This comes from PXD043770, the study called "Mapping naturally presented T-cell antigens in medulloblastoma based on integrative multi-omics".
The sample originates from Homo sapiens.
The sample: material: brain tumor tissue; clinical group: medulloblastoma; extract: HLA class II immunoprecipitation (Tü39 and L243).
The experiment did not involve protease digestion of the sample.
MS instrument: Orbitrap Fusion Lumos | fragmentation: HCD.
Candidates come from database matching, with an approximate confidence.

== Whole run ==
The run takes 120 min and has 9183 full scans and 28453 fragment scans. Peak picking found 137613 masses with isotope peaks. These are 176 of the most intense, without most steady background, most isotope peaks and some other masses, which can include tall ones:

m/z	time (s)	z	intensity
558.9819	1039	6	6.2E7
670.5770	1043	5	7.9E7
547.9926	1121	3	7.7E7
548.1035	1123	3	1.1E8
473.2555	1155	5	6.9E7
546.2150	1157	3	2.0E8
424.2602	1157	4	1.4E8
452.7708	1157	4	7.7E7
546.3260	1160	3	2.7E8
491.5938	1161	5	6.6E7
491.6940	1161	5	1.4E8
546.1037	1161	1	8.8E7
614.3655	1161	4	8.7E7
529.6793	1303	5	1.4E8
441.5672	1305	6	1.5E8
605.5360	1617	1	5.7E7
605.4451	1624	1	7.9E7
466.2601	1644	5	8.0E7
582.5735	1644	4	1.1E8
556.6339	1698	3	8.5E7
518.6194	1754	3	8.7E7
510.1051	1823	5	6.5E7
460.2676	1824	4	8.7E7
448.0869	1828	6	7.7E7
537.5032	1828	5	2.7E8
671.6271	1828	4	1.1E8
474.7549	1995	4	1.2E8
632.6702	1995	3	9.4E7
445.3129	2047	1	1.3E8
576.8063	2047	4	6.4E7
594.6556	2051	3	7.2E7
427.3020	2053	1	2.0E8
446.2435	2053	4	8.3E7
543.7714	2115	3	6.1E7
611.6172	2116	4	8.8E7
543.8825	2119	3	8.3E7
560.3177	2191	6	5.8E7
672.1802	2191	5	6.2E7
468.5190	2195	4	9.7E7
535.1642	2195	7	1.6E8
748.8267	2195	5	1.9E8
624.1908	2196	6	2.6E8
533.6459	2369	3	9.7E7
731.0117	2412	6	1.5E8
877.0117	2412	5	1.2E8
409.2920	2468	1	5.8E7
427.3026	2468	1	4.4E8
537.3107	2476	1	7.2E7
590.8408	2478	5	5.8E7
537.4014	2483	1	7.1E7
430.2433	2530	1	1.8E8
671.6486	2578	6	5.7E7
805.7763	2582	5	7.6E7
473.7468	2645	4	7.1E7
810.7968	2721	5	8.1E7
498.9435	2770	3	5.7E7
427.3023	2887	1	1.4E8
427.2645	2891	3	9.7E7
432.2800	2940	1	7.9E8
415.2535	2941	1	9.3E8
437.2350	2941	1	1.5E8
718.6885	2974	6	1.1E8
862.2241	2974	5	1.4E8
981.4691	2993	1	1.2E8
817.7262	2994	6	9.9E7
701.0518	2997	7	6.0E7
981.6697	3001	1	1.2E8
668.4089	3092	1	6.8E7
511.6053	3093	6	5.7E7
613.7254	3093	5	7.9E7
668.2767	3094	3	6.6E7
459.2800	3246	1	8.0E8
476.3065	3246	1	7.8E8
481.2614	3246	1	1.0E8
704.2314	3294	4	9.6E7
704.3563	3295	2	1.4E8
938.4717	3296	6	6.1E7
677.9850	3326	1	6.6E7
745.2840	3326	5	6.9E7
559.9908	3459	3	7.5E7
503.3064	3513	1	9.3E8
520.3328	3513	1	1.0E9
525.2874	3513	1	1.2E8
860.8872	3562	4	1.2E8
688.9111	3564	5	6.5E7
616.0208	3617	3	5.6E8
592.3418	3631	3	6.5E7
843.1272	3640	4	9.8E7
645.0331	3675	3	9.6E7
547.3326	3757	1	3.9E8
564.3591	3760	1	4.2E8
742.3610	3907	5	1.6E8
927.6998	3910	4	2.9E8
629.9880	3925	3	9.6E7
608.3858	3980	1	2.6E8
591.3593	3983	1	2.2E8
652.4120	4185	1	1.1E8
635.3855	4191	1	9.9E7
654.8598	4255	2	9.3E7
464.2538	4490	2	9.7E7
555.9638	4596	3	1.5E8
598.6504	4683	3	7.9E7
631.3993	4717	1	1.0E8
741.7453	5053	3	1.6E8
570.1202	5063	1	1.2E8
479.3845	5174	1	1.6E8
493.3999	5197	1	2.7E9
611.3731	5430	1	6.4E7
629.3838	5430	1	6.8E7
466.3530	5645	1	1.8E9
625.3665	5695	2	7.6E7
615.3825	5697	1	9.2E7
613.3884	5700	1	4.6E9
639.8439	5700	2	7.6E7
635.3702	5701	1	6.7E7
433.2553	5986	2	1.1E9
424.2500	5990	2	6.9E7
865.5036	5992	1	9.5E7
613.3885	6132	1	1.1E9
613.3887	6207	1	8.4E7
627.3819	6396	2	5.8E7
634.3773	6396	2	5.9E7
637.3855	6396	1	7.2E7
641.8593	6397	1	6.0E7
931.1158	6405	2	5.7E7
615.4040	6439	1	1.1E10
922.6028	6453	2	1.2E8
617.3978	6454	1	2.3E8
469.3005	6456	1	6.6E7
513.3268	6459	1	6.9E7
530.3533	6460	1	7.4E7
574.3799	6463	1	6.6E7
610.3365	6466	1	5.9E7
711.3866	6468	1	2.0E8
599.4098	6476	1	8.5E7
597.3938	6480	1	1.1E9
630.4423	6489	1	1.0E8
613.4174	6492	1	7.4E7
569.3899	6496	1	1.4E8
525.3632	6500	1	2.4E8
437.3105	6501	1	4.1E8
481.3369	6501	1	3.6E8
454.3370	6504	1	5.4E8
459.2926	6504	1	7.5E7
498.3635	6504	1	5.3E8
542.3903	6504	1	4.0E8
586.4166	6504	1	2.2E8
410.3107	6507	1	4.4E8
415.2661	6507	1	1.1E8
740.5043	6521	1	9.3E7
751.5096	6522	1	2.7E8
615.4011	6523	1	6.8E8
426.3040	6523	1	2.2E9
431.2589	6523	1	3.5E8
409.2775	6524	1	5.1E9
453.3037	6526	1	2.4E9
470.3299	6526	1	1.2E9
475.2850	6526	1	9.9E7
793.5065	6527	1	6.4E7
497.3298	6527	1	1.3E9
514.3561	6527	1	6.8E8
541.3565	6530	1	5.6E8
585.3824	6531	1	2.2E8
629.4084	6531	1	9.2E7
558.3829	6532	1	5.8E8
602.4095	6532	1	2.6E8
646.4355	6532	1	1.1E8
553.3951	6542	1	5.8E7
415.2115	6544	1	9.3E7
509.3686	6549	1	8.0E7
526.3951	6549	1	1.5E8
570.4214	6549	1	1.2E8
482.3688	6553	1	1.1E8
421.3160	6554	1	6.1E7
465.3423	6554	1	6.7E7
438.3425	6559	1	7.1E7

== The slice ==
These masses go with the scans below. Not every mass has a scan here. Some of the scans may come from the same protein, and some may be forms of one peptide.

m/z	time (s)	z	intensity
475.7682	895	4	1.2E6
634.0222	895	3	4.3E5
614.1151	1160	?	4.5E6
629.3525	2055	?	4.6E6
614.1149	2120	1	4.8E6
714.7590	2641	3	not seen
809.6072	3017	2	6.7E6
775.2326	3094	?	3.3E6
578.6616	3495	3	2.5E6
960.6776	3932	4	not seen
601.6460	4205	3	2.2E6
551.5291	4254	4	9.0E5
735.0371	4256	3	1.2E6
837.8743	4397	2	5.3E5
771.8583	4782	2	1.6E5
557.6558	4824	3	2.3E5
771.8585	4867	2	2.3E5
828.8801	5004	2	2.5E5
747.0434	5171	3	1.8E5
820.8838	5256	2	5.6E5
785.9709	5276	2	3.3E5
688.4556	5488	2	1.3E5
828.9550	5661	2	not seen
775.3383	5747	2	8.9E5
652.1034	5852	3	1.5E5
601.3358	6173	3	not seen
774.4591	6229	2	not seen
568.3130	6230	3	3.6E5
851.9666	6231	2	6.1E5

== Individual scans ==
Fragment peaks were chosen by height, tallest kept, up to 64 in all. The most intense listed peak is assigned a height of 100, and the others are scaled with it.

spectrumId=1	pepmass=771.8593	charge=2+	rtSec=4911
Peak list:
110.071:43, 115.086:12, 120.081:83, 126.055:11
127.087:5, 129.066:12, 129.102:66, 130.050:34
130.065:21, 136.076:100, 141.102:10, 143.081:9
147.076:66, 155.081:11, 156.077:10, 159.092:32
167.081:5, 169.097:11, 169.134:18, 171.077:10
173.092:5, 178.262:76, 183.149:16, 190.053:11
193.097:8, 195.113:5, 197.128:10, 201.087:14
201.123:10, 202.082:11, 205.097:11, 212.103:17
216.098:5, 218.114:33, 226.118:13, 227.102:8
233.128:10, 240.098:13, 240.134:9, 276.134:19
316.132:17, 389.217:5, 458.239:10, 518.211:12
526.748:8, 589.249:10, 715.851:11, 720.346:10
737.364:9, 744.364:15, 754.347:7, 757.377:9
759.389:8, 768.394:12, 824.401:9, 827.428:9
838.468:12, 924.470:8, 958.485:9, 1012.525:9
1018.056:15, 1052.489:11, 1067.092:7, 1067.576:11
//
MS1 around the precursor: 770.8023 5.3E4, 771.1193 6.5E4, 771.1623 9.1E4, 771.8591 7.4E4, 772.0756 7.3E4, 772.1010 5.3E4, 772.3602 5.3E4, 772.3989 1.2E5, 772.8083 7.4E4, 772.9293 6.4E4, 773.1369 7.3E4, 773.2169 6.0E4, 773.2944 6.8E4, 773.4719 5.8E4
Shortlist:
1. FGAFSINPAM(+15.99)MAAAQ (fairly high, 90%)
From: TAR DNA-binding protein 43 (TARDBP, Q13148)
Labelled peaks: {"147.076": "y1", "218.114": "y2", "205.097": "b2", "276.134": "b3", "737.364": "b7", "1052.489": "b10", "129.066": "y1-H2O", "130.050": "y1-NH3", "201.087": "y2-NH3", "316.132": "internal-PAM(+15.99)", "518.211": "internal-PAM(+15.99)MA", "589.249": "internal-PAM(+15.99)MAA", "120.081": "imm F"}

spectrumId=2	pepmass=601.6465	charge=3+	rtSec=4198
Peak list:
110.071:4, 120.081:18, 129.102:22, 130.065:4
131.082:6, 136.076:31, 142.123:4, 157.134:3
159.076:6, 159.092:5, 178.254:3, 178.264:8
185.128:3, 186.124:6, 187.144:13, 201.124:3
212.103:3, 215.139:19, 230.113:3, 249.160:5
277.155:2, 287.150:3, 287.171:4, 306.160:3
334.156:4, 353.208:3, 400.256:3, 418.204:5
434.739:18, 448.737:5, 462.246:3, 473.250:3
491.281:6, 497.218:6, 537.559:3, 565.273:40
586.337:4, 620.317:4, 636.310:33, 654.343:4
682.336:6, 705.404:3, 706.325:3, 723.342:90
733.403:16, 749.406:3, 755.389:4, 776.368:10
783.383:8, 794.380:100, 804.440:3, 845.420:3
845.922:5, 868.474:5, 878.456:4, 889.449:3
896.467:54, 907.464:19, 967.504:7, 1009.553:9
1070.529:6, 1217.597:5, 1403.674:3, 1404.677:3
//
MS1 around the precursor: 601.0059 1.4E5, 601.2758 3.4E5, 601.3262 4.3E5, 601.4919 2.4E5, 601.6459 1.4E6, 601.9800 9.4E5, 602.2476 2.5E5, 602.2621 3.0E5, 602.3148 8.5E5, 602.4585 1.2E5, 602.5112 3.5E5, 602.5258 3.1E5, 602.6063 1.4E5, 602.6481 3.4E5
Shortlist:
1. ITGKWFYIASAFRNE (high, 99%)
From: Alpha-1-acid glycoprotein 2 (ORM2, P19652) (or a close relative)
Labelled peaks: {"418.204": "y3", "565.273": "y4", "636.310": "y5", "723.342": "y6", "794.380": "y7", "907.464": "y8", "1070.529": "y9", "1217.597": "y10", "1403.674": "y11", "845.420": "y14^2", "215.139": "b2", "400.256": "b4", "586.337": "b5", "733.403": "b6", "896.467": "b7", "448.737": "b7^2", "1009.553": "b8", "776.368": "y7-H2O", "889.449": "y8-H2O", "878.456": "b7-H2O", "187.144": "a2", "705.404": "a6", "868.474": "a7", "131.082": "internal-TG-CO", "157.134": "internal-IA-CO", "159.076": "internal-TG", "185.128": "internal-IA", "186.124": "internal-GK", "212.103": "internal-ASA-H2O", "230.113": "internal-ASA", "249.160": "internal-YI-CO", "277.155": "internal-YI", "287.171": "internal-TGK", "306.160": "internal-WF-CO", "334.156": "internal-WF", "462.246": "internal-SAFR", "473.250": "internal-TGKW", "497.218": "internal-WFY", "120.081": "imm F", "136.076": "imm Y", "159.092": "imm W", "845.922": "y14^2+i", "1404.677": "y11+i"}

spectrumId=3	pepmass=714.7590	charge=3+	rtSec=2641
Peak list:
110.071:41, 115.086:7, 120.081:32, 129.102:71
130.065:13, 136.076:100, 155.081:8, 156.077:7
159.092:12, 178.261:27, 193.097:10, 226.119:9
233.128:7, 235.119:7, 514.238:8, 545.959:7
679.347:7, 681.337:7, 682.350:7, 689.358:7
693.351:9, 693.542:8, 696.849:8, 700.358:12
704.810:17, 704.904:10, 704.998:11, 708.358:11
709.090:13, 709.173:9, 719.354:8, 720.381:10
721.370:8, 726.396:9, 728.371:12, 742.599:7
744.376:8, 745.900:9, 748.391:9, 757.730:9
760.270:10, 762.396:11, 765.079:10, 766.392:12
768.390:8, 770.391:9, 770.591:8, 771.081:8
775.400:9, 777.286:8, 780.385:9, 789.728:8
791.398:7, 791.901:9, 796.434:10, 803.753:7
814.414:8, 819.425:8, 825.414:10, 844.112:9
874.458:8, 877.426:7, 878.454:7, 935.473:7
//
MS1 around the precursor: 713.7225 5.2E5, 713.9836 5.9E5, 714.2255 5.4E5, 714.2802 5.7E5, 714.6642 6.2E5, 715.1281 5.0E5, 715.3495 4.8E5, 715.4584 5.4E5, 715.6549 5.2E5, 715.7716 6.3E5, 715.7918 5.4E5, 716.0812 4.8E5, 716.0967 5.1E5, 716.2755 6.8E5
Shortlist: no reliable match

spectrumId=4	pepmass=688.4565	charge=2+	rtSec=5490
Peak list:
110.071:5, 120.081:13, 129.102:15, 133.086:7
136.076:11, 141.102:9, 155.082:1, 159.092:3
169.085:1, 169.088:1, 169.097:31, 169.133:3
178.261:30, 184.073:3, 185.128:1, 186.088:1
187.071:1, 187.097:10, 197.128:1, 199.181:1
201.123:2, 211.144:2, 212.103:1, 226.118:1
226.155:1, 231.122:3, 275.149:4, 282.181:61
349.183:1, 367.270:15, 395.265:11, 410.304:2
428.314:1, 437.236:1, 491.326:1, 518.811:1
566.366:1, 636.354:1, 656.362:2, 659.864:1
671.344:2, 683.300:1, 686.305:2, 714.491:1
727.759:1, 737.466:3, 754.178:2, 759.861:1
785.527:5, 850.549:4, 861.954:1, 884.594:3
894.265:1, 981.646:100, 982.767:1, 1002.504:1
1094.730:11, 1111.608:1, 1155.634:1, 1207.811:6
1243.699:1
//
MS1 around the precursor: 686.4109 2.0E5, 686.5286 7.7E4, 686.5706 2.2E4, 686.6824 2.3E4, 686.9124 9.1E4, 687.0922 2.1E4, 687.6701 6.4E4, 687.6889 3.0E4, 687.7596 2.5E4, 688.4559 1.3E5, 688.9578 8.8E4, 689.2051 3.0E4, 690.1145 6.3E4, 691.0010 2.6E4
Shortlist:
1. PALLPVASRLLLL (high, 99%)
From: Protein CutA (CUTA, O60888)
Labelled peaks: {"714.491": "y6", "785.527": "y7", "884.594": "y8", "981.646": "y9", "491.326": "y9^2", "1094.730": "y10", "1207.811": "y11", "169.097": "b2", "282.181": "b3", "395.265": "b4", "566.366": "b11^2", "141.102": "a2", "367.270": "a4", "169.133": "internal-PV-CO", "185.128": "internal-AL", "197.128": "internal-PV", "211.144": "internal-LP"}

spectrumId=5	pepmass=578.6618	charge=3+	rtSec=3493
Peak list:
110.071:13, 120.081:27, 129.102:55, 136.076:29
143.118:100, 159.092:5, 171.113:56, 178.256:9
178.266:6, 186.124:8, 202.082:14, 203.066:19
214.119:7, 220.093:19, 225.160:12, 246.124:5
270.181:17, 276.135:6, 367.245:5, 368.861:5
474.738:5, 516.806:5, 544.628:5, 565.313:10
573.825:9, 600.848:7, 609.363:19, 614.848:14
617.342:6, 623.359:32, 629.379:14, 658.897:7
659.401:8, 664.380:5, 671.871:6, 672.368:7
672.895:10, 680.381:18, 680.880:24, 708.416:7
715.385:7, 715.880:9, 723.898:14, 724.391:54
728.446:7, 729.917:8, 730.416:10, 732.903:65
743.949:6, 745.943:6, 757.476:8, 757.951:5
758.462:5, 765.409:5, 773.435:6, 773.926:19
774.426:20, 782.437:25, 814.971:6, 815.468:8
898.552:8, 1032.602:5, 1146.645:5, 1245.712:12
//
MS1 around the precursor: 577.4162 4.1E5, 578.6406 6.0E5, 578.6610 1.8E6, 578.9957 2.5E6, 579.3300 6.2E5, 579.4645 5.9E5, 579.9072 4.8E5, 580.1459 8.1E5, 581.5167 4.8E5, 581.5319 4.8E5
Shortlist:
1. GIVPLRYVKFQNVNS (fairly high, 90%)
From: Thioredoxin-like protein 1 (TXNL1, O43396)
Labelled peaks: {"220.093": "y2", "732.903": "y12^2", "782.437": "y13^2", "171.113": "b2", "270.181": "b3", "898.552": "b8", "708.416": "b12^2", "757.951": "b13^2", "814.971": "b14^2", "202.082": "y2-H2O", "203.066": "y2-NH3", "723.898": "y12-H2O^2", "724.391": "y12-NH3^2", "773.435": "y13-H2O^2", "773.926": "y13-NH3^2", "143.118": "a2", "186.124": "internal-NV-CO", "214.119": "internal-NV", "276.135": "internal-FQ", "367.245": "internal-PLR", "629.379": "internal-PLRYV", "757.476": "internal-PLRYVK", "120.081": "imm F", "136.076": "imm Y", "774.426": "y13-NH3^2+i", "815.468": "b14^2+i"}

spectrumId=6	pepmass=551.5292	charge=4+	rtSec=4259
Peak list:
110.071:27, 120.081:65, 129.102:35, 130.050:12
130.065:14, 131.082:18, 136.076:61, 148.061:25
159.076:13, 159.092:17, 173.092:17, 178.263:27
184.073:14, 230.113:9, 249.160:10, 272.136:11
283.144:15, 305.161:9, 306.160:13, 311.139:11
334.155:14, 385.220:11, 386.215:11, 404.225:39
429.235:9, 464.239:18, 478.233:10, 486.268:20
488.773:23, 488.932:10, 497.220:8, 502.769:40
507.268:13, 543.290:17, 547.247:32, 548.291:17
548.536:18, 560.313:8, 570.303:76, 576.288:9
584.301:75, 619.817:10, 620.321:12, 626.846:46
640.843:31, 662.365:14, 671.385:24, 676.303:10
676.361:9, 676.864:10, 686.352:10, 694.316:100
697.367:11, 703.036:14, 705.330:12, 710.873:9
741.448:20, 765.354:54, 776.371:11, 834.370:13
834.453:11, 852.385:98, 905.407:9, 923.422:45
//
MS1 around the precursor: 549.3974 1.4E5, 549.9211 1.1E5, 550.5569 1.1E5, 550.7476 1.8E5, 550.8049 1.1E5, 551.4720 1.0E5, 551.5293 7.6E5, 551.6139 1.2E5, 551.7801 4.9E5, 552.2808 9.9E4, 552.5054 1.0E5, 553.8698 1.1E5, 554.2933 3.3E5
Shortlist:
1. DRITGKWFYIASAFRNEE (high, 99%)
From: Alpha-1-acid glycoprotein 2 (ORM2, P19652) (or a close relative)
Labelled peaks: {"148.061": "y1", "547.247": "y4", "694.316": "y5", "765.354": "y6", "852.385": "y7", "923.422": "y8", "272.136": "b2", "385.220": "b3", "486.268": "b4", "543.290": "b5", "671.385": "b6", "429.235": "b7^2", "502.769": "b8^2", "584.301": "b9^2", "640.843": "b10^2", "676.361": "b11^2", "130.050": "y1-H2O", "676.303": "y5-H2O", "834.370": "y7-H2O", "905.407": "y8-H2O", "710.873": "b12-H2O^2", "131.082": "internal-TG-CO", "159.076": "internal-TG", "230.113": "internal-ASA", "283.144": "internal-FY-CO", "306.160": "internal-WF-CO", "311.139": "internal-FY", "334.155": "internal-WF", "497.220": "internal-WFY", "120.081": "imm F", "136.076": "imm Y", "159.092": "imm W", "676.864": "b11^2+i"}

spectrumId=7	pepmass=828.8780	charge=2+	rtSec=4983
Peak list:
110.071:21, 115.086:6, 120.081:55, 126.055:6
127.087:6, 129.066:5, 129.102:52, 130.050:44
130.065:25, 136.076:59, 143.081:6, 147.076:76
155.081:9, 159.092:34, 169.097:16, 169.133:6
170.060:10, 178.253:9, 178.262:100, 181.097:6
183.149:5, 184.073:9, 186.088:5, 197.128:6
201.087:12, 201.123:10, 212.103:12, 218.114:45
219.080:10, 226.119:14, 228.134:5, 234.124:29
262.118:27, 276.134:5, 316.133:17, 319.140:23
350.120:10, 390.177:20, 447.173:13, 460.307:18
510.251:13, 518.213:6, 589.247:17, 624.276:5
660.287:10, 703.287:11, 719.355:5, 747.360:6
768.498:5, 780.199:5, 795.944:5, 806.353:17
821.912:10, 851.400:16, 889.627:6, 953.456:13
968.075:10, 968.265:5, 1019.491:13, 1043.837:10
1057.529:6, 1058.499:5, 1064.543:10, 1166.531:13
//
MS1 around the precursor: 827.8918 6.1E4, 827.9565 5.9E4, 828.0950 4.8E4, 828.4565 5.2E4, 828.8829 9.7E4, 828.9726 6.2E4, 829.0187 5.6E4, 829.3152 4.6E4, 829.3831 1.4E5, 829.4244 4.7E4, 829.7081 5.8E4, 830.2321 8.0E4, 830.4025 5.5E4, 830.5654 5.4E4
Relative to scan 1, the neutral mass is about 114.04 Da heavier. Shared peaks include that scan's y1 and y2. Moved by the same mass: that scan's b2 to 319.140 (b3 here), b3 to 390.177 (b4 here), b7 to 851.400 (b8 here), b10 to 1166.531 (b11 here).
Shortlist:
1. NFGAFSINPAM(+15.99)MAAAQ (fairly high, 90%)
2. NFGAFSINPAMM(+15.99)AAAQ (very low, 5%)
From: TAR DNA-binding protein 43 (TARDBP, Q13148)
Labelled peaks for the leading candidate: {"147.076": "y1", "218.114": "y2", "806.353": "y8", "262.118": "b2", "319.140": "b3", "390.177": "b4", "624.276": "b6", "851.400": "b8", "1019.491": "b10", "1166.531": "b11", "129.066": "y1-H2O", "130.050": "y1-NH3", "201.087": "y2-NH3", "719.355": "b7-H2O", "234.124": "a2", "276.134": "internal-FGA", "316.133": "internal-PAM(+15.99)", "350.120": "internal-AM(+15.99)M", "447.173": "internal-PAM(+15.99)M", "518.213": "internal-PAM(+15.99)MA", "589.247": "internal-PAM(+15.99)MAA", "120.081": "imm F"}

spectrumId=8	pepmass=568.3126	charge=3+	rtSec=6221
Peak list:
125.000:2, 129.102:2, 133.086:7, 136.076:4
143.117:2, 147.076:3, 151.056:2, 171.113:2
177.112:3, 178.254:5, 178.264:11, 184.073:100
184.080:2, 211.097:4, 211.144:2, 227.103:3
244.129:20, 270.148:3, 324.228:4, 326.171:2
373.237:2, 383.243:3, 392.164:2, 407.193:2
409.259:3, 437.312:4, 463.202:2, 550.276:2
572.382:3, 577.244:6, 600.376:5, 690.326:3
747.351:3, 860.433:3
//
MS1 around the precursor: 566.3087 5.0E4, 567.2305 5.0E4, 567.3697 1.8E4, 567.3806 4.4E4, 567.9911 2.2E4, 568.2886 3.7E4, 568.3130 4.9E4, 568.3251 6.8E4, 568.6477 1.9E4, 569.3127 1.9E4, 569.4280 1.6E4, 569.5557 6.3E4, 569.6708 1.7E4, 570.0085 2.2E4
Shortlist:
1. VAPFM(+15.99)ANIPLLLYPQ (fairly high, 90%)
From: Prosaposin (PSAP, P07602)
Labelled peaks: {"147.076": "y1", "244.129": "y2", "407.193": "y3", "171.113": "b2", "747.351": "b7", "860.433": "b8", "227.103": "y2-NH3", "143.117": "a2", "136.076": "imm Y"}

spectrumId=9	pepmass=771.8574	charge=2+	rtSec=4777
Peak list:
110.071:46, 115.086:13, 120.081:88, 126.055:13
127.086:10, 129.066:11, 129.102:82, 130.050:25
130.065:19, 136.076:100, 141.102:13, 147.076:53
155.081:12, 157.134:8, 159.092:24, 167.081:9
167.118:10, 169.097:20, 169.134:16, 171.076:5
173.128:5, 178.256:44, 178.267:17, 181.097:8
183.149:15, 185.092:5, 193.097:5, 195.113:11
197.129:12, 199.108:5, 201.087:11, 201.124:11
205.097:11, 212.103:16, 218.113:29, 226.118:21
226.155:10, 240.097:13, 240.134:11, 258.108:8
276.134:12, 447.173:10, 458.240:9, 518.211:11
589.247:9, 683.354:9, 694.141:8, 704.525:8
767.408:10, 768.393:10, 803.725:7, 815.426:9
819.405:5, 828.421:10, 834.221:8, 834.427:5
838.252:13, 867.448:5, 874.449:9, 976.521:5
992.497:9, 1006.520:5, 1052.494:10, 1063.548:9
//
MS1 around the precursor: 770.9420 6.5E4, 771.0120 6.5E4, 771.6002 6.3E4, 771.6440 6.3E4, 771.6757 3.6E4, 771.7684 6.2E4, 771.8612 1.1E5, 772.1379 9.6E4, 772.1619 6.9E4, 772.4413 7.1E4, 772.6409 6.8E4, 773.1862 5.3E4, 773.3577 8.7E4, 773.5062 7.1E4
Same precursor as scan 1, but 2 min earlier. Recurring here: scan 1's b2, b3, b10, y1 and y2.
Shortlist:
1. FGAFSINPAM(+15.99)MAAAQ (medium, 75%)
2. FGAFSINPAMM(+15.99)AAAQ (very low, 10%)
From: TAR DNA-binding protein 43 (TARDBP, Q13148)
Labelled peaks for the leading candidate: {"147.076": "y1", "218.113": "y2", "205.097": "b2", "276.134": "b3", "1052.494": "b10", "129.066": "y1-H2O", "130.050": "y1-NH3", "201.087": "y2-NH3", "447.173": "internal-PAM(+15.99)M", "518.211": "internal-PAM(+15.99)MA", "589.247": "internal-PAM(+15.99)MAA", "120.081": "imm F"}

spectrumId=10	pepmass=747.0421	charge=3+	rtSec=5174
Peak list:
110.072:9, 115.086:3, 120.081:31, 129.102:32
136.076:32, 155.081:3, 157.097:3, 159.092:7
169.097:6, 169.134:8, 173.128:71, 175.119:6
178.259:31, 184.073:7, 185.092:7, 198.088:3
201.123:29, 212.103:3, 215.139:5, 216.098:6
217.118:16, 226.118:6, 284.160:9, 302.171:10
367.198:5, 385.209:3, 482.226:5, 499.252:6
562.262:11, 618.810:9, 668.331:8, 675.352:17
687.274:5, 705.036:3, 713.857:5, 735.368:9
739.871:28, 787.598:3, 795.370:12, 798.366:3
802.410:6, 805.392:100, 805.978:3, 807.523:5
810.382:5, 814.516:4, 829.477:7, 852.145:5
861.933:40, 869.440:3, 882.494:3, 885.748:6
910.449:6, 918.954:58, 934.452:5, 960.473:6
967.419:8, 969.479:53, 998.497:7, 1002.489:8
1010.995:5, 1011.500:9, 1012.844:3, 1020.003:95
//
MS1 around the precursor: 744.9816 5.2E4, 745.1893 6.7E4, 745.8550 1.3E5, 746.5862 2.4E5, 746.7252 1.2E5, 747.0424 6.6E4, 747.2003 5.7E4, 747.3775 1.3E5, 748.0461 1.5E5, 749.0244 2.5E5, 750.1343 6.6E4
Shortlist:
1. SLTTNIMEILRGDFSSANNR (high, 99%)
From: Fibrinogen alpha chain (FGA, P02671)
Labelled peaks: {"175.119": "y1", "795.370": "y7", "967.419": "y9", "562.262": "y10^2", "618.810": "y11^2", "675.352": "y12^2", "739.871": "y13^2", "805.392": "y14^2", "861.933": "y15^2", "969.479": "y17^2", "1020.003": "y18^2", "201.123": "b2", "302.171": "b3", "918.954": "b17^2", "960.473": "y17-H2O^2", "1010.995": "y18-H2O^2", "284.160": "b3-H2O", "385.209": "b4-H2O", "499.252": "b5-H2O", "910.449": "b17-NH3^2", "173.128": "a2", "198.088": "internal-TN-H2O", "215.139": "internal-LT", "216.098": "internal-TN", "120.081": "imm F", "1011.500": "y18-H2O^2+i"}

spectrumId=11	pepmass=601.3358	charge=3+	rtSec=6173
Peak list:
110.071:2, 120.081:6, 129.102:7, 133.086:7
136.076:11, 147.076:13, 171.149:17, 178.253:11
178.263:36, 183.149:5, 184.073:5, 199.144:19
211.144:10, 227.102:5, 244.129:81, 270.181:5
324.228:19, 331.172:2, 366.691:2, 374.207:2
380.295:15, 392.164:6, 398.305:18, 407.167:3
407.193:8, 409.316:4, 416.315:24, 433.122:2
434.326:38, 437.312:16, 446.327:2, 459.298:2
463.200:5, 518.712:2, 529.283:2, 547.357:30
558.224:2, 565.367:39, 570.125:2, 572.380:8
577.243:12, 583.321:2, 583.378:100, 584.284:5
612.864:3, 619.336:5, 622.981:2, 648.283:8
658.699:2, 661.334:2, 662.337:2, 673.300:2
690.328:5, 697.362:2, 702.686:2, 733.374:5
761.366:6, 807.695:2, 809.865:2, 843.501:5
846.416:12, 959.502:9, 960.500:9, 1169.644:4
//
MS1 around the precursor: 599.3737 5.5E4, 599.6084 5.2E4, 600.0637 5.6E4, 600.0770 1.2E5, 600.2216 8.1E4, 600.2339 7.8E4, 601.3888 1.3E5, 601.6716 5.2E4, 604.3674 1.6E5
Compared with scan 8, this peptide measures about 99.07 Da heavier. Shared peaks include that scan's y1, y2 and y3. Shifted by that mass: scan 8's b2 to 270.181 (b3 here), b7 to 846.416 (b8 here), b8 to 959.502 (b9 here).
Shortlist:
1. VVAPFM(+15.99)ANIPLLLYPQ (high, 99%)
From: Prosaposin (PSAP, P07602)
Labelled peaks: {"147.076": "y1", "244.129": "y2", "407.193": "y3", "843.501": "y7", "199.144": "b2", "270.181": "b3", "661.334": "b6", "846.416": "b8", "959.502": "b9", "1169.644": "b11", "227.102": "y2-NH3", "171.149": "a2", "324.228": "internal-IPL", "374.207": "internal-LYP", "392.164": "internal-PFM(+15.99)", "437.312": "internal-IPLL", "463.200": "internal-APFM(+15.99)", "577.243": "internal-PFM(+15.99)AN", "690.328": "internal-PFM(+15.99)ANI", "120.081": "imm F", "136.076": "imm Y", "960.500": "b9+i"}

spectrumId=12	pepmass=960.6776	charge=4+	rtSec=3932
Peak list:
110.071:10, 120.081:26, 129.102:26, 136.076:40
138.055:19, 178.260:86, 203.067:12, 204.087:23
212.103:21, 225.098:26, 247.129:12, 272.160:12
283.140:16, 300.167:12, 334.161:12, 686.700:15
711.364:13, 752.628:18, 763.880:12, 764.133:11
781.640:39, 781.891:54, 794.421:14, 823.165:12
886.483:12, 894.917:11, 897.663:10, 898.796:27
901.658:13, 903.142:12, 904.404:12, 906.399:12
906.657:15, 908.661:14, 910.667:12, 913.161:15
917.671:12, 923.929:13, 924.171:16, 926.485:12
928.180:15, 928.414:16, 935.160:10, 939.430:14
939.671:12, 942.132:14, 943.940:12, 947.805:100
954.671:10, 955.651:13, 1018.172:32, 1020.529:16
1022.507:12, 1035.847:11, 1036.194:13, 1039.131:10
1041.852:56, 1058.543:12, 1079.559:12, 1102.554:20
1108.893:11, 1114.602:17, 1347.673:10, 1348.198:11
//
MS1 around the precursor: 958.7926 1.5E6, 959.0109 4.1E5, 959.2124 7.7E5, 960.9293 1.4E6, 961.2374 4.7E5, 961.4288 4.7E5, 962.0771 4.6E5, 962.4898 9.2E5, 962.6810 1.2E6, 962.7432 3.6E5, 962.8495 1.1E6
Shortlist: none found

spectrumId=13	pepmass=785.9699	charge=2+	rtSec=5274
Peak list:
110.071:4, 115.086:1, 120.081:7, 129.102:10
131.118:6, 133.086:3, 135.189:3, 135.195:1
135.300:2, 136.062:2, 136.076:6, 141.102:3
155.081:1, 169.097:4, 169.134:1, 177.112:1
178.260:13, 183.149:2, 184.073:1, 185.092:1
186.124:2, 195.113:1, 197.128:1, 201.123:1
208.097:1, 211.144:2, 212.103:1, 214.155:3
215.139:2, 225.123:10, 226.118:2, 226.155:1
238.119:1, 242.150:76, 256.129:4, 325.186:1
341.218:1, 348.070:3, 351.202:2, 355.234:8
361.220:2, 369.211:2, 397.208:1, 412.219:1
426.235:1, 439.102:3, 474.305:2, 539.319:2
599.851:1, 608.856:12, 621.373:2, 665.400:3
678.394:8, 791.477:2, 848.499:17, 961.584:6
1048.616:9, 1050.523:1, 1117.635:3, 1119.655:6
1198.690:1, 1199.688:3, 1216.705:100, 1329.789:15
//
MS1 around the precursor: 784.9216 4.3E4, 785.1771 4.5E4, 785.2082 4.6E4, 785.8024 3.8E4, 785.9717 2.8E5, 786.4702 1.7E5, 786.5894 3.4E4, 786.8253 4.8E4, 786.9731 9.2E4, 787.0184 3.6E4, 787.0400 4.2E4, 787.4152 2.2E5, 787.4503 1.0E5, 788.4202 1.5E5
Shortlist:
1. IQIPASLGLGFISRV (high, 99%)
From: Unconventional myosin-Va (MYO5A, Q9Y4I1)
Labelled peaks: {"361.220": "y3", "474.305": "y4", "621.373": "y5", "678.394": "y6", "791.477": "y7", "848.499": "y8", "961.584": "y9", "1048.616": "y10", "1119.655": "y11", "1216.705": "y12", "608.856": "y12^2", "1329.789": "y13", "665.400": "y13^2", "242.150": "b2", "355.234": "b3", "1198.690": "y12-H2O", "1199.688": "y12-NH3", "599.851": "y12-H2O^2", "225.123": "b2-NH3", "214.155": "a2", "141.102": "internal-PA-CO", "169.097": "internal-PA", "183.149": "internal-IP-CO", "201.123": "internal-SL", "211.144": "internal-IP", "238.119": "internal-PAS-H2O", "256.129": "internal-PAS", "341.218": "internal-LGLG", "369.211": "internal-IPAS", "426.235": "internal-PASLG", "539.319": "internal-PASLGL", "120.081": "imm F"}

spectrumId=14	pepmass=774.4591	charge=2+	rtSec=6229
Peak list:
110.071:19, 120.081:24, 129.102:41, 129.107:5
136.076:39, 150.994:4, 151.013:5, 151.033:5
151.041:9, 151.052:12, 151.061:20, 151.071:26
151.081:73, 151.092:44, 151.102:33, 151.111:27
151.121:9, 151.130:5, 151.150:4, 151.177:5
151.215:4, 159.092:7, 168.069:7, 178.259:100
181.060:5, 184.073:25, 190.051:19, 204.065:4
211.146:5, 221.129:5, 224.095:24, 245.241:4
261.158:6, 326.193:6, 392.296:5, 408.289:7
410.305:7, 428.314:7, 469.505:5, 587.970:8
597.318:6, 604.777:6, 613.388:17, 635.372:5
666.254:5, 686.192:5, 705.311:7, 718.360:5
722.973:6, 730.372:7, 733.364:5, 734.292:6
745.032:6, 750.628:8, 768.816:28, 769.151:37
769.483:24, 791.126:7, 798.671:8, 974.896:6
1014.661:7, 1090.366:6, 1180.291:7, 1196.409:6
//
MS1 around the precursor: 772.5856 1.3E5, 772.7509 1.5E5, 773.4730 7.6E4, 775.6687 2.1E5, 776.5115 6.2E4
Shortlist: unidentified

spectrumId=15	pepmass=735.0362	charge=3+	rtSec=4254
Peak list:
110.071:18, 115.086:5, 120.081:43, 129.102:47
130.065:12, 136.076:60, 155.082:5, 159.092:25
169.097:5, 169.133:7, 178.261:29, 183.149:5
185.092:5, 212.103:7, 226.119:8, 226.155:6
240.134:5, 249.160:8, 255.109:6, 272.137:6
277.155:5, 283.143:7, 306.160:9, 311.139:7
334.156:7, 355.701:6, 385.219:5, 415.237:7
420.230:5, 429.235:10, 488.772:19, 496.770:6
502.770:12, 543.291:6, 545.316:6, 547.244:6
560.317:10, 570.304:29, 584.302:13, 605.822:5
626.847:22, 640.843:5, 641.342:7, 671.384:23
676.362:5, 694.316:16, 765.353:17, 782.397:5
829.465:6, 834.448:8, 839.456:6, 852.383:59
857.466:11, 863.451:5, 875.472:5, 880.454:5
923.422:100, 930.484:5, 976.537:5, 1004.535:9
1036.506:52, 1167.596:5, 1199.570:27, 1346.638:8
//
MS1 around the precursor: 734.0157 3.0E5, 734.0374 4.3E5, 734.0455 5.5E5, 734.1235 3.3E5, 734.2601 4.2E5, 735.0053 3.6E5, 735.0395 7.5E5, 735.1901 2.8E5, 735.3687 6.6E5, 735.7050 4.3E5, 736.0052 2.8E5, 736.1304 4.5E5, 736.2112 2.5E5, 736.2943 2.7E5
The same neutral mass as scan 6, in a different charge state and at about the same time. Shared peaks include that scan's b9^2, b10^2, b11^2, y4, y5, y6, y7 and y8.
Shortlist:
1. DRITGKWFYIASAFRNEE (high, 99%)
From: Alpha-1-acid glycoprotein 2 (ORM2, P19652) (or a close relative)
Labelled peaks: {"547.244": "y4", "694.316": "y5", "765.353": "y6", "852.383": "y7", "923.422": "y8", "1036.506": "y9", "1199.570": "y10", "1346.638": "y11", "272.137": "b2", "385.219": "b3", "543.291": "b5", "671.384": "b6", "857.466": "b7", "429.235": "b7^2", "1004.535": "b8", "502.770": "b8^2", "1167.596": "b9", "584.302": "b9^2", "640.843": "b10^2", "676.362": "b11^2", "255.109": "b2-NH3", "839.456": "b7-H2O", "420.230": "b7-H2O^2", "829.465": "a7", "976.537": "a8", "249.160": "internal-YI-CO", "277.155": "internal-YI", "283.143": "internal-FY-CO", "306.160": "internal-WF-CO", "311.139": "internal-FY", "334.156": "internal-WF", "120.081": "imm F", "136.076": "imm Y", "159.092": "imm W", "641.342": "b10^2+i"}

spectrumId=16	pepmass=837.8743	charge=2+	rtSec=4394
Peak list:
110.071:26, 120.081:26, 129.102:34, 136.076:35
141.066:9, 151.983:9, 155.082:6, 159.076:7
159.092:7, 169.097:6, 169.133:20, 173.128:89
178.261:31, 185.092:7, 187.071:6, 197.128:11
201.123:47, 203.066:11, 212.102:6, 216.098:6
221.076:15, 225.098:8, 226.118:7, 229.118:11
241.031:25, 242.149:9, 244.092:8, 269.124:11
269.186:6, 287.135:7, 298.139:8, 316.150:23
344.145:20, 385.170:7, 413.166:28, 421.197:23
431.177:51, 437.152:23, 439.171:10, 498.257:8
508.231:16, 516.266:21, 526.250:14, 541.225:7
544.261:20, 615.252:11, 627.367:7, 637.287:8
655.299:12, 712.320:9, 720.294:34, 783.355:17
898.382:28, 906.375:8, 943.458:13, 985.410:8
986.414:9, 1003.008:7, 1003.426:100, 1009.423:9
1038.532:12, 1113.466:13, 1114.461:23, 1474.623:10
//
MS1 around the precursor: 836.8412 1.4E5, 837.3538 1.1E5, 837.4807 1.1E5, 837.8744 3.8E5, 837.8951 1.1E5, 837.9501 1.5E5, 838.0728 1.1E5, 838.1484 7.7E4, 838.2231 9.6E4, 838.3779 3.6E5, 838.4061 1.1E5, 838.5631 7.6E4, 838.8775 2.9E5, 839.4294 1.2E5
Shortlist:
1. SLDDLQPWHSFGADS (high, 99%)
From: Amyloid-beta precursor protein (APP, P05067)
Labelled peaks: {"221.076": "y2", "720.294": "y7", "906.375": "y8", "1003.426": "y9", "1474.623": "y13", "201.123": "b2", "316.150": "b3", "431.177": "b4", "544.261": "b5", "203.066": "y2-H2O", "985.410": "y9-H2O", "1113.466": "y10-H2O", "1114.461": "y10-NH3", "298.139": "b3-H2O", "413.166": "b4-H2O", "526.250": "b5-H2O", "655.299": "b6-NH3", "173.128": "a2", "516.266": "a5", "159.076": "internal-AD-CO", "187.071": "internal-AD", "225.098": "internal-HS", "226.118": "internal-QP", "229.118": "internal-LD", "242.149": "internal-LQ", "244.092": "internal-GAD", "344.145": "internal-LDD", "421.197": "internal-PWH", "508.231": "internal-PWHS", "712.320": "internal-PWHSFG", "110.071": "imm H", "120.081": "imm F", "159.092": "imm W", "986.414": "y9-H2O+i"}

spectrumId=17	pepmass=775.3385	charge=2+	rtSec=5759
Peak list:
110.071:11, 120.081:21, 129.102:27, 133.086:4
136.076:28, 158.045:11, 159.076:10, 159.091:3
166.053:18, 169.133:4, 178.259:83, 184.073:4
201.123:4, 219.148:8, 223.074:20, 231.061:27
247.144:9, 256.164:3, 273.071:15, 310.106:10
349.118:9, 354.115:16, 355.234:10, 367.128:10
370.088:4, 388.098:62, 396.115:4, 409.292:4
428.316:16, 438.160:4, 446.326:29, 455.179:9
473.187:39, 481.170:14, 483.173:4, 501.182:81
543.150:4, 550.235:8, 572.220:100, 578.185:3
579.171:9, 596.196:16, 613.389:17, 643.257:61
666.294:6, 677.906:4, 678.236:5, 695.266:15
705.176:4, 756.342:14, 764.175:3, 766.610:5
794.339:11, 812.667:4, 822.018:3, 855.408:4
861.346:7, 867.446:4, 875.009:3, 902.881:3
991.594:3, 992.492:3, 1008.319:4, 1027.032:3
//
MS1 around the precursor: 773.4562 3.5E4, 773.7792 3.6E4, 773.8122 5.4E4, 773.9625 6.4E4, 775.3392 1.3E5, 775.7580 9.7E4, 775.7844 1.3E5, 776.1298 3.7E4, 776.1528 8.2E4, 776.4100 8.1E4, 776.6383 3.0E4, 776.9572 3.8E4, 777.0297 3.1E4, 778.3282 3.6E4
Shortlist:
1. (+42.01)-DDDIAALVVDNGSGM(+15.99) (high, 99%)
From: Actin, cytoplasmic 1 (ACTB, P60709)
Labelled peaks: {"166.053": "y1", "223.074": "y2", "310.106": "y3", "367.128": "y4", "481.170": "y5", "596.196": "y6", "695.266": "y7", "794.339": "y8", "158.045": "b1", "273.071": "b2", "388.098": "b3", "501.182": "b4", "572.220": "b5", "643.257": "b6", "756.342": "b7", "855.408": "b8", "159.076": "y2-CH4SO", "349.118": "y4-H2O", "578.185": "y6-H2O", "579.171": "y6-NH3", "678.236": "y7-NH3", "370.088": "b3-H2O", "483.173": "b4-H2O", "473.187": "a4", "231.061": "internal-DD", "256.164": "internal-IAA", "355.234": "internal-AALV"}

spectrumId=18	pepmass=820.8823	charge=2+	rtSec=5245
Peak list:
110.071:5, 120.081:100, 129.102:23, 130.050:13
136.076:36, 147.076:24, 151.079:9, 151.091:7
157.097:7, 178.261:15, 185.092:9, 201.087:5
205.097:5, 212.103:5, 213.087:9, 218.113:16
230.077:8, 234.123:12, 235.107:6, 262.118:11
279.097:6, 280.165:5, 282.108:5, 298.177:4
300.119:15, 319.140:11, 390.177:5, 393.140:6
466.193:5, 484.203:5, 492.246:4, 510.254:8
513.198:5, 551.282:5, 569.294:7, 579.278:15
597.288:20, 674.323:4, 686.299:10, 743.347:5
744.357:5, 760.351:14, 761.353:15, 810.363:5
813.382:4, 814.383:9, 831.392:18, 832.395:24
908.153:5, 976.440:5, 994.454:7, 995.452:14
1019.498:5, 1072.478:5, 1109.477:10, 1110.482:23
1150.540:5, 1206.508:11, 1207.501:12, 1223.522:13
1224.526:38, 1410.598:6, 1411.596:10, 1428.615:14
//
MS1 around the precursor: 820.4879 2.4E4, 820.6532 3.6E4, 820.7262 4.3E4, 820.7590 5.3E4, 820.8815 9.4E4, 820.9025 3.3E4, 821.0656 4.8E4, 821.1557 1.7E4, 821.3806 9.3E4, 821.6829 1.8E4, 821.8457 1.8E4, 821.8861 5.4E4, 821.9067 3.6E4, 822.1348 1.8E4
Relative to scan 7, this peptide measures about 15.99 Da lighter. The peaks in common include scan 7's b2, b3, b4, b10, y1 and y2. Moved by the same mass: that scan's b11 to 1150.540.
Shortlist:
1. NFGAFSINPAMMAAAQ (fairly high, 90%)
From: TAR DNA-binding protein 43 (TARDBP, Q13148)
Labelled peaks: {"147.076": "y1", "218.113": "y2", "262.118": "b2", "319.140": "b3", "390.177": "b4", "1019.498": "b10", "1150.540": "b11", "130.050": "y1-NH3", "201.087": "y2-NH3", "234.123": "a2", "120.081": "imm F"}

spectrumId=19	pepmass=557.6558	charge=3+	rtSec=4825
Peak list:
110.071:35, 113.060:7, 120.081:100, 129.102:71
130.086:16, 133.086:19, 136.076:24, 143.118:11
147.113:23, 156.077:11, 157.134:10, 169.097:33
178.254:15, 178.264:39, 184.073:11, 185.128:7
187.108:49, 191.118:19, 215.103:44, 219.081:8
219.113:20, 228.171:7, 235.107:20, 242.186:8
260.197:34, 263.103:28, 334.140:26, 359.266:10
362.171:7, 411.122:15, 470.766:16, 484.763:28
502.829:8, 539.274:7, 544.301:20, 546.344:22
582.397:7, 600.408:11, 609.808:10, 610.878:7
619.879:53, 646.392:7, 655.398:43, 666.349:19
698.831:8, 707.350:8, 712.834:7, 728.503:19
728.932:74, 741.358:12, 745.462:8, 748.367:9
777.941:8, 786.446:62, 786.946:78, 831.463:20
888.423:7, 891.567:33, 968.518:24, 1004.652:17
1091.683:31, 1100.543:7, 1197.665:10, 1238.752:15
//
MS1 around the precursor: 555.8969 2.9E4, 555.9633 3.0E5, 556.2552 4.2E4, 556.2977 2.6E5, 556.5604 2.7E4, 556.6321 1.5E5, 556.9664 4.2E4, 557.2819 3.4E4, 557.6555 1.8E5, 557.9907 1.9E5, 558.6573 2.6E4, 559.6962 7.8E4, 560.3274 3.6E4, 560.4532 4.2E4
Shortlist:
1. VDFAFSLYKQLVLK (high, 99%)
From: Alpha-1-antichymotrypsin (SERPINA3, P01011)
Labelled peaks: {"147.113": "y1", "260.197": "y2", "359.266": "y3", "600.408": "y5", "728.503": "y6", "891.567": "y7", "1004.652": "y8", "502.829": "y8^2", "1091.683": "y9", "546.344": "y9^2", "1238.752": "y10", "619.879": "y10^2", "655.398": "y11^2", "728.932": "y12^2", "786.446": "y13^2", "215.103": "b2", "362.171": "b3", "129.102": "y1-H2O", "130.086": "y1-NH3", "242.186": "y2-H2O", "610.878": "y10-H2O^2", "646.392": "y11-H2O^2", "187.108": "a2", "191.118": "internal-FA-CO", "219.113": "internal-FA", "235.107": "internal-FS", "263.103": "internal-DF", "334.140": "internal-DFA", "120.081": "imm F", "136.076": "imm Y", "786.946": "y13^2+i"}

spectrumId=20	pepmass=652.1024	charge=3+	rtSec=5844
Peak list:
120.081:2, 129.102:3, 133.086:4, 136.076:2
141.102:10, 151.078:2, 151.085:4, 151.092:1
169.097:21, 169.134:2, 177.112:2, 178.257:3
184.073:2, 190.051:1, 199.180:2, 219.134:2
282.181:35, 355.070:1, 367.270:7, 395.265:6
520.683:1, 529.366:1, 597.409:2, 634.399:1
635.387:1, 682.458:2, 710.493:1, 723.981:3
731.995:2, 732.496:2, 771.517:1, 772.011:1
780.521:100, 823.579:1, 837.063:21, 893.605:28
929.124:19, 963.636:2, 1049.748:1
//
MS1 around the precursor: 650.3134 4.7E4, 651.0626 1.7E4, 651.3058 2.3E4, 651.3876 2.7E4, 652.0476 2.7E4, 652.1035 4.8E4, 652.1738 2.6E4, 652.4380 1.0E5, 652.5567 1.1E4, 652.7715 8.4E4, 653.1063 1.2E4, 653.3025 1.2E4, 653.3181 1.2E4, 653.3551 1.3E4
Against scan 4, the neutral mass is about 578.39 Da heavier. Shared peaks include that scan's b2, b3 and b4. Shifted by that mass, divided by the ion's charge: that scan's y9^2 to 780.521 (y14^2 here).
Shortlist:
1. PALLPVASRLLLLPRVLL (high, 99%)
From: Protein CutA (CUTA, O60888)
Labelled peaks: {"597.409": "y5", "710.493": "y6", "823.579": "y7", "1049.748": "y9", "682.458": "y12^2", "731.995": "y13^2", "780.521": "y14^2", "837.063": "y15^2", "893.605": "y16^2", "929.124": "y17^2", "169.097": "b2", "282.181": "b3", "395.265": "b4", "771.517": "y14-H2O^2", "772.011": "y14-NH3^2", "151.085": "b2-H2O", "141.102": "a2", "367.270": "a4", "732.496": "y13^2+i"}

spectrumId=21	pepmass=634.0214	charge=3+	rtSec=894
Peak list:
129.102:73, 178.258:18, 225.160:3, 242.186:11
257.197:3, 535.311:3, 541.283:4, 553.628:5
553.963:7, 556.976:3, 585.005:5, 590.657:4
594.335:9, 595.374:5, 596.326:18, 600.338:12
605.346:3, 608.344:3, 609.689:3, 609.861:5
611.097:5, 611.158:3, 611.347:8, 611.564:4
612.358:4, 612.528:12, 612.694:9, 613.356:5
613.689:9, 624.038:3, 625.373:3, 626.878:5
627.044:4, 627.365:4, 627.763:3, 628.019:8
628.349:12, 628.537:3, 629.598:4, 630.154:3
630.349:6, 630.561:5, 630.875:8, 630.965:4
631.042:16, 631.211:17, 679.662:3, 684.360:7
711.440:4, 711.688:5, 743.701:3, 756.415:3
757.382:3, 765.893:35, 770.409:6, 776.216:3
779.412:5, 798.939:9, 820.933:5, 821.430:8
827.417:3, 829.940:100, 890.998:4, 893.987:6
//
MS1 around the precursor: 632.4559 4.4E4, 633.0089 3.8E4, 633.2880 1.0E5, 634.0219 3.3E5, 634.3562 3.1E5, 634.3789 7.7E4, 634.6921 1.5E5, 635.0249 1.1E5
Shortlist:
1. LKKYVRAEQKDRQHT (fairly high, 90%)
From: Amyloid-beta precursor protein (APP, P05067)
Labelled peaks: {"541.283": "y4", "684.360": "y11^2", "765.893": "y12^2", "829.940": "y13^2", "553.628": "y13^3", "893.987": "y14^2", "596.326": "y14^3", "242.186": "b2", "890.998": "b14^2", "757.382": "y12-NH3^2", "820.933": "y13-H2O^2", "821.430": "y13-NH3^2", "225.160": "b2-NH3", "628.019": "precursor-H2O^3", "628.349": "precursor-NH3^3", "553.963": "y13^3+i"}

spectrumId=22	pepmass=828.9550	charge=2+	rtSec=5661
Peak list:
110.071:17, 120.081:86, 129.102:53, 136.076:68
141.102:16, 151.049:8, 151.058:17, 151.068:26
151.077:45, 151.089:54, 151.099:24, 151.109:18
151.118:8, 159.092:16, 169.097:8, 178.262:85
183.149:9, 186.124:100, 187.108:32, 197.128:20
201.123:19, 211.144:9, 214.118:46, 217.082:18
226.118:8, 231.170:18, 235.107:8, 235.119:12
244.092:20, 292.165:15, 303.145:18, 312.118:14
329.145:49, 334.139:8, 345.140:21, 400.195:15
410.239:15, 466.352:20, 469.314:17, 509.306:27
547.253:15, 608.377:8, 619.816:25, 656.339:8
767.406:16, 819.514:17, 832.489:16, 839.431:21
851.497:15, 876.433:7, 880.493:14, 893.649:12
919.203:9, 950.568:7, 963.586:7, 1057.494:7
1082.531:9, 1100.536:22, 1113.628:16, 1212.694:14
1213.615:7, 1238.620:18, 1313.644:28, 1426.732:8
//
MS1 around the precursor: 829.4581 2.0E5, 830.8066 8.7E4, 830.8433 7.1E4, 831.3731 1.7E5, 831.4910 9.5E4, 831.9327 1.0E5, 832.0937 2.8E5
Shortlist:
1. NVDFAFSLYKQLVL (high, 99%)
From: Alpha-1-antichymotrypsin (SERPINA3, P01011)
Labelled peaks: {"231.170": "y2", "963.586": "y8", "214.118": "b2", "329.145": "b3", "547.253": "b5", "1057.494": "b9", "1313.644": "b11", "1426.732": "b12", "312.118": "b3-NH3", "186.124": "a2", "334.139": "internal-DFA", "469.314": "internal-KQLV", "120.081": "imm F", "136.076": "imm Y"}

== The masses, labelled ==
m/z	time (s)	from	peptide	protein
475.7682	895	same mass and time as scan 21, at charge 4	LKKYVRAEQKDRQHT	APP
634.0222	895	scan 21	LKKYVRAEQKDRQHT	APP
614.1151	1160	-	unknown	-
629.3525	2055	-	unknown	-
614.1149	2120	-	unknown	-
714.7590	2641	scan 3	unknown	-
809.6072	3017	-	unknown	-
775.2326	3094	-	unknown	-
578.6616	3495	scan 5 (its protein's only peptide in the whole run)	GIVPLRYVKFQNVNS	TXNL1 (rests on one peptide)
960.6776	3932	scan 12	unknown	-
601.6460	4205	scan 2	ITGKWFYIASAFRNE	ORM2 (or a close relative)
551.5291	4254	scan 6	DRITGKWFYIASAFRNEE	ORM2 (or a close relative)
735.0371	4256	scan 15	DRITGKWFYIASAFRNEE	ORM2 (or a close relative)
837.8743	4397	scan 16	SLDDLQPWHSFGADS	APP
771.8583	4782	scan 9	FGAFSINPAM(+15.99)MAAAQ (site uncertain)	TARDBP
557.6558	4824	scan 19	VDFAFSLYKQLVLK	SERPINA3
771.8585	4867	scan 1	FGAFSINPAM(+15.99)MAAAQ	TARDBP
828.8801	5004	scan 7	NFGAFSINPAM(+15.99)MAAAQ (site uncertain)	TARDBP
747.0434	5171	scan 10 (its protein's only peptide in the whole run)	SLTTNIMEILRGDFSSANNR	FGA (rests on one peptide)
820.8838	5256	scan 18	NFGAFSINPAMMAAAQ	TARDBP
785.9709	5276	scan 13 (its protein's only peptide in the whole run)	IQIPASLGLGFISRV	MYO5A (rests on one peptide)
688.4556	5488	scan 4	PALLPVASRLLLL	CUTA
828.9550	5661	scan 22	NVDFAFSLYKQLVL	SERPINA3
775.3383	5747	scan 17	(+42.01)-DDDIAALVVDNGSGM(+15.99)	ACTB
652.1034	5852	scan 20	PALLPVASRLLLLPRVLL	CUTA
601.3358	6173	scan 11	VVAPFM(+15.99)ANIPLLLYPQ	PSAP
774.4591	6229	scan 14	unknown	-
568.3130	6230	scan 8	VAPFM(+15.99)ANIPLLLYPQ	PSAP
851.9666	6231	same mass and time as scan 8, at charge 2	VAPFM(+15.99)ANIPLLLYPQ	PSAP

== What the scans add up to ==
- Scans 1, 7, 9 and 18: 2 peptides of TAR DNA-binding protein 43 (TARDBP, Q13148). These scans cover residues 312-327 of its 414 residues.
- Scans 2, 6 and 15: 2 peptides of Alpha-1-acid glycoprotein 2 (ORM2, P19652). These scans cover residues 37-54 of its 201 residues. Each could also come from a close relative.
- Scans 4 and 20: 2 peptides of Protein CutA (CUTA, O60888). These scans cover residues 25-42 of its 179 residues.
- Scans 8 and 11: 2 peptides of Prosaposin (PSAP, P07602). These scans cover residues 167-182 of its 524 residues.
- Scans 16 and 21: 2 peptides of Amyloid-beta precursor protein (APP, P05067). These scans cover residues 494-508 and 614-628 of its 770 residues.
- Scans 19 and 22: 2 peptides of Alpha-1-antichymotrypsin (SERPINA3, P01011). These scans cover residues 53-67 of its 423 residues.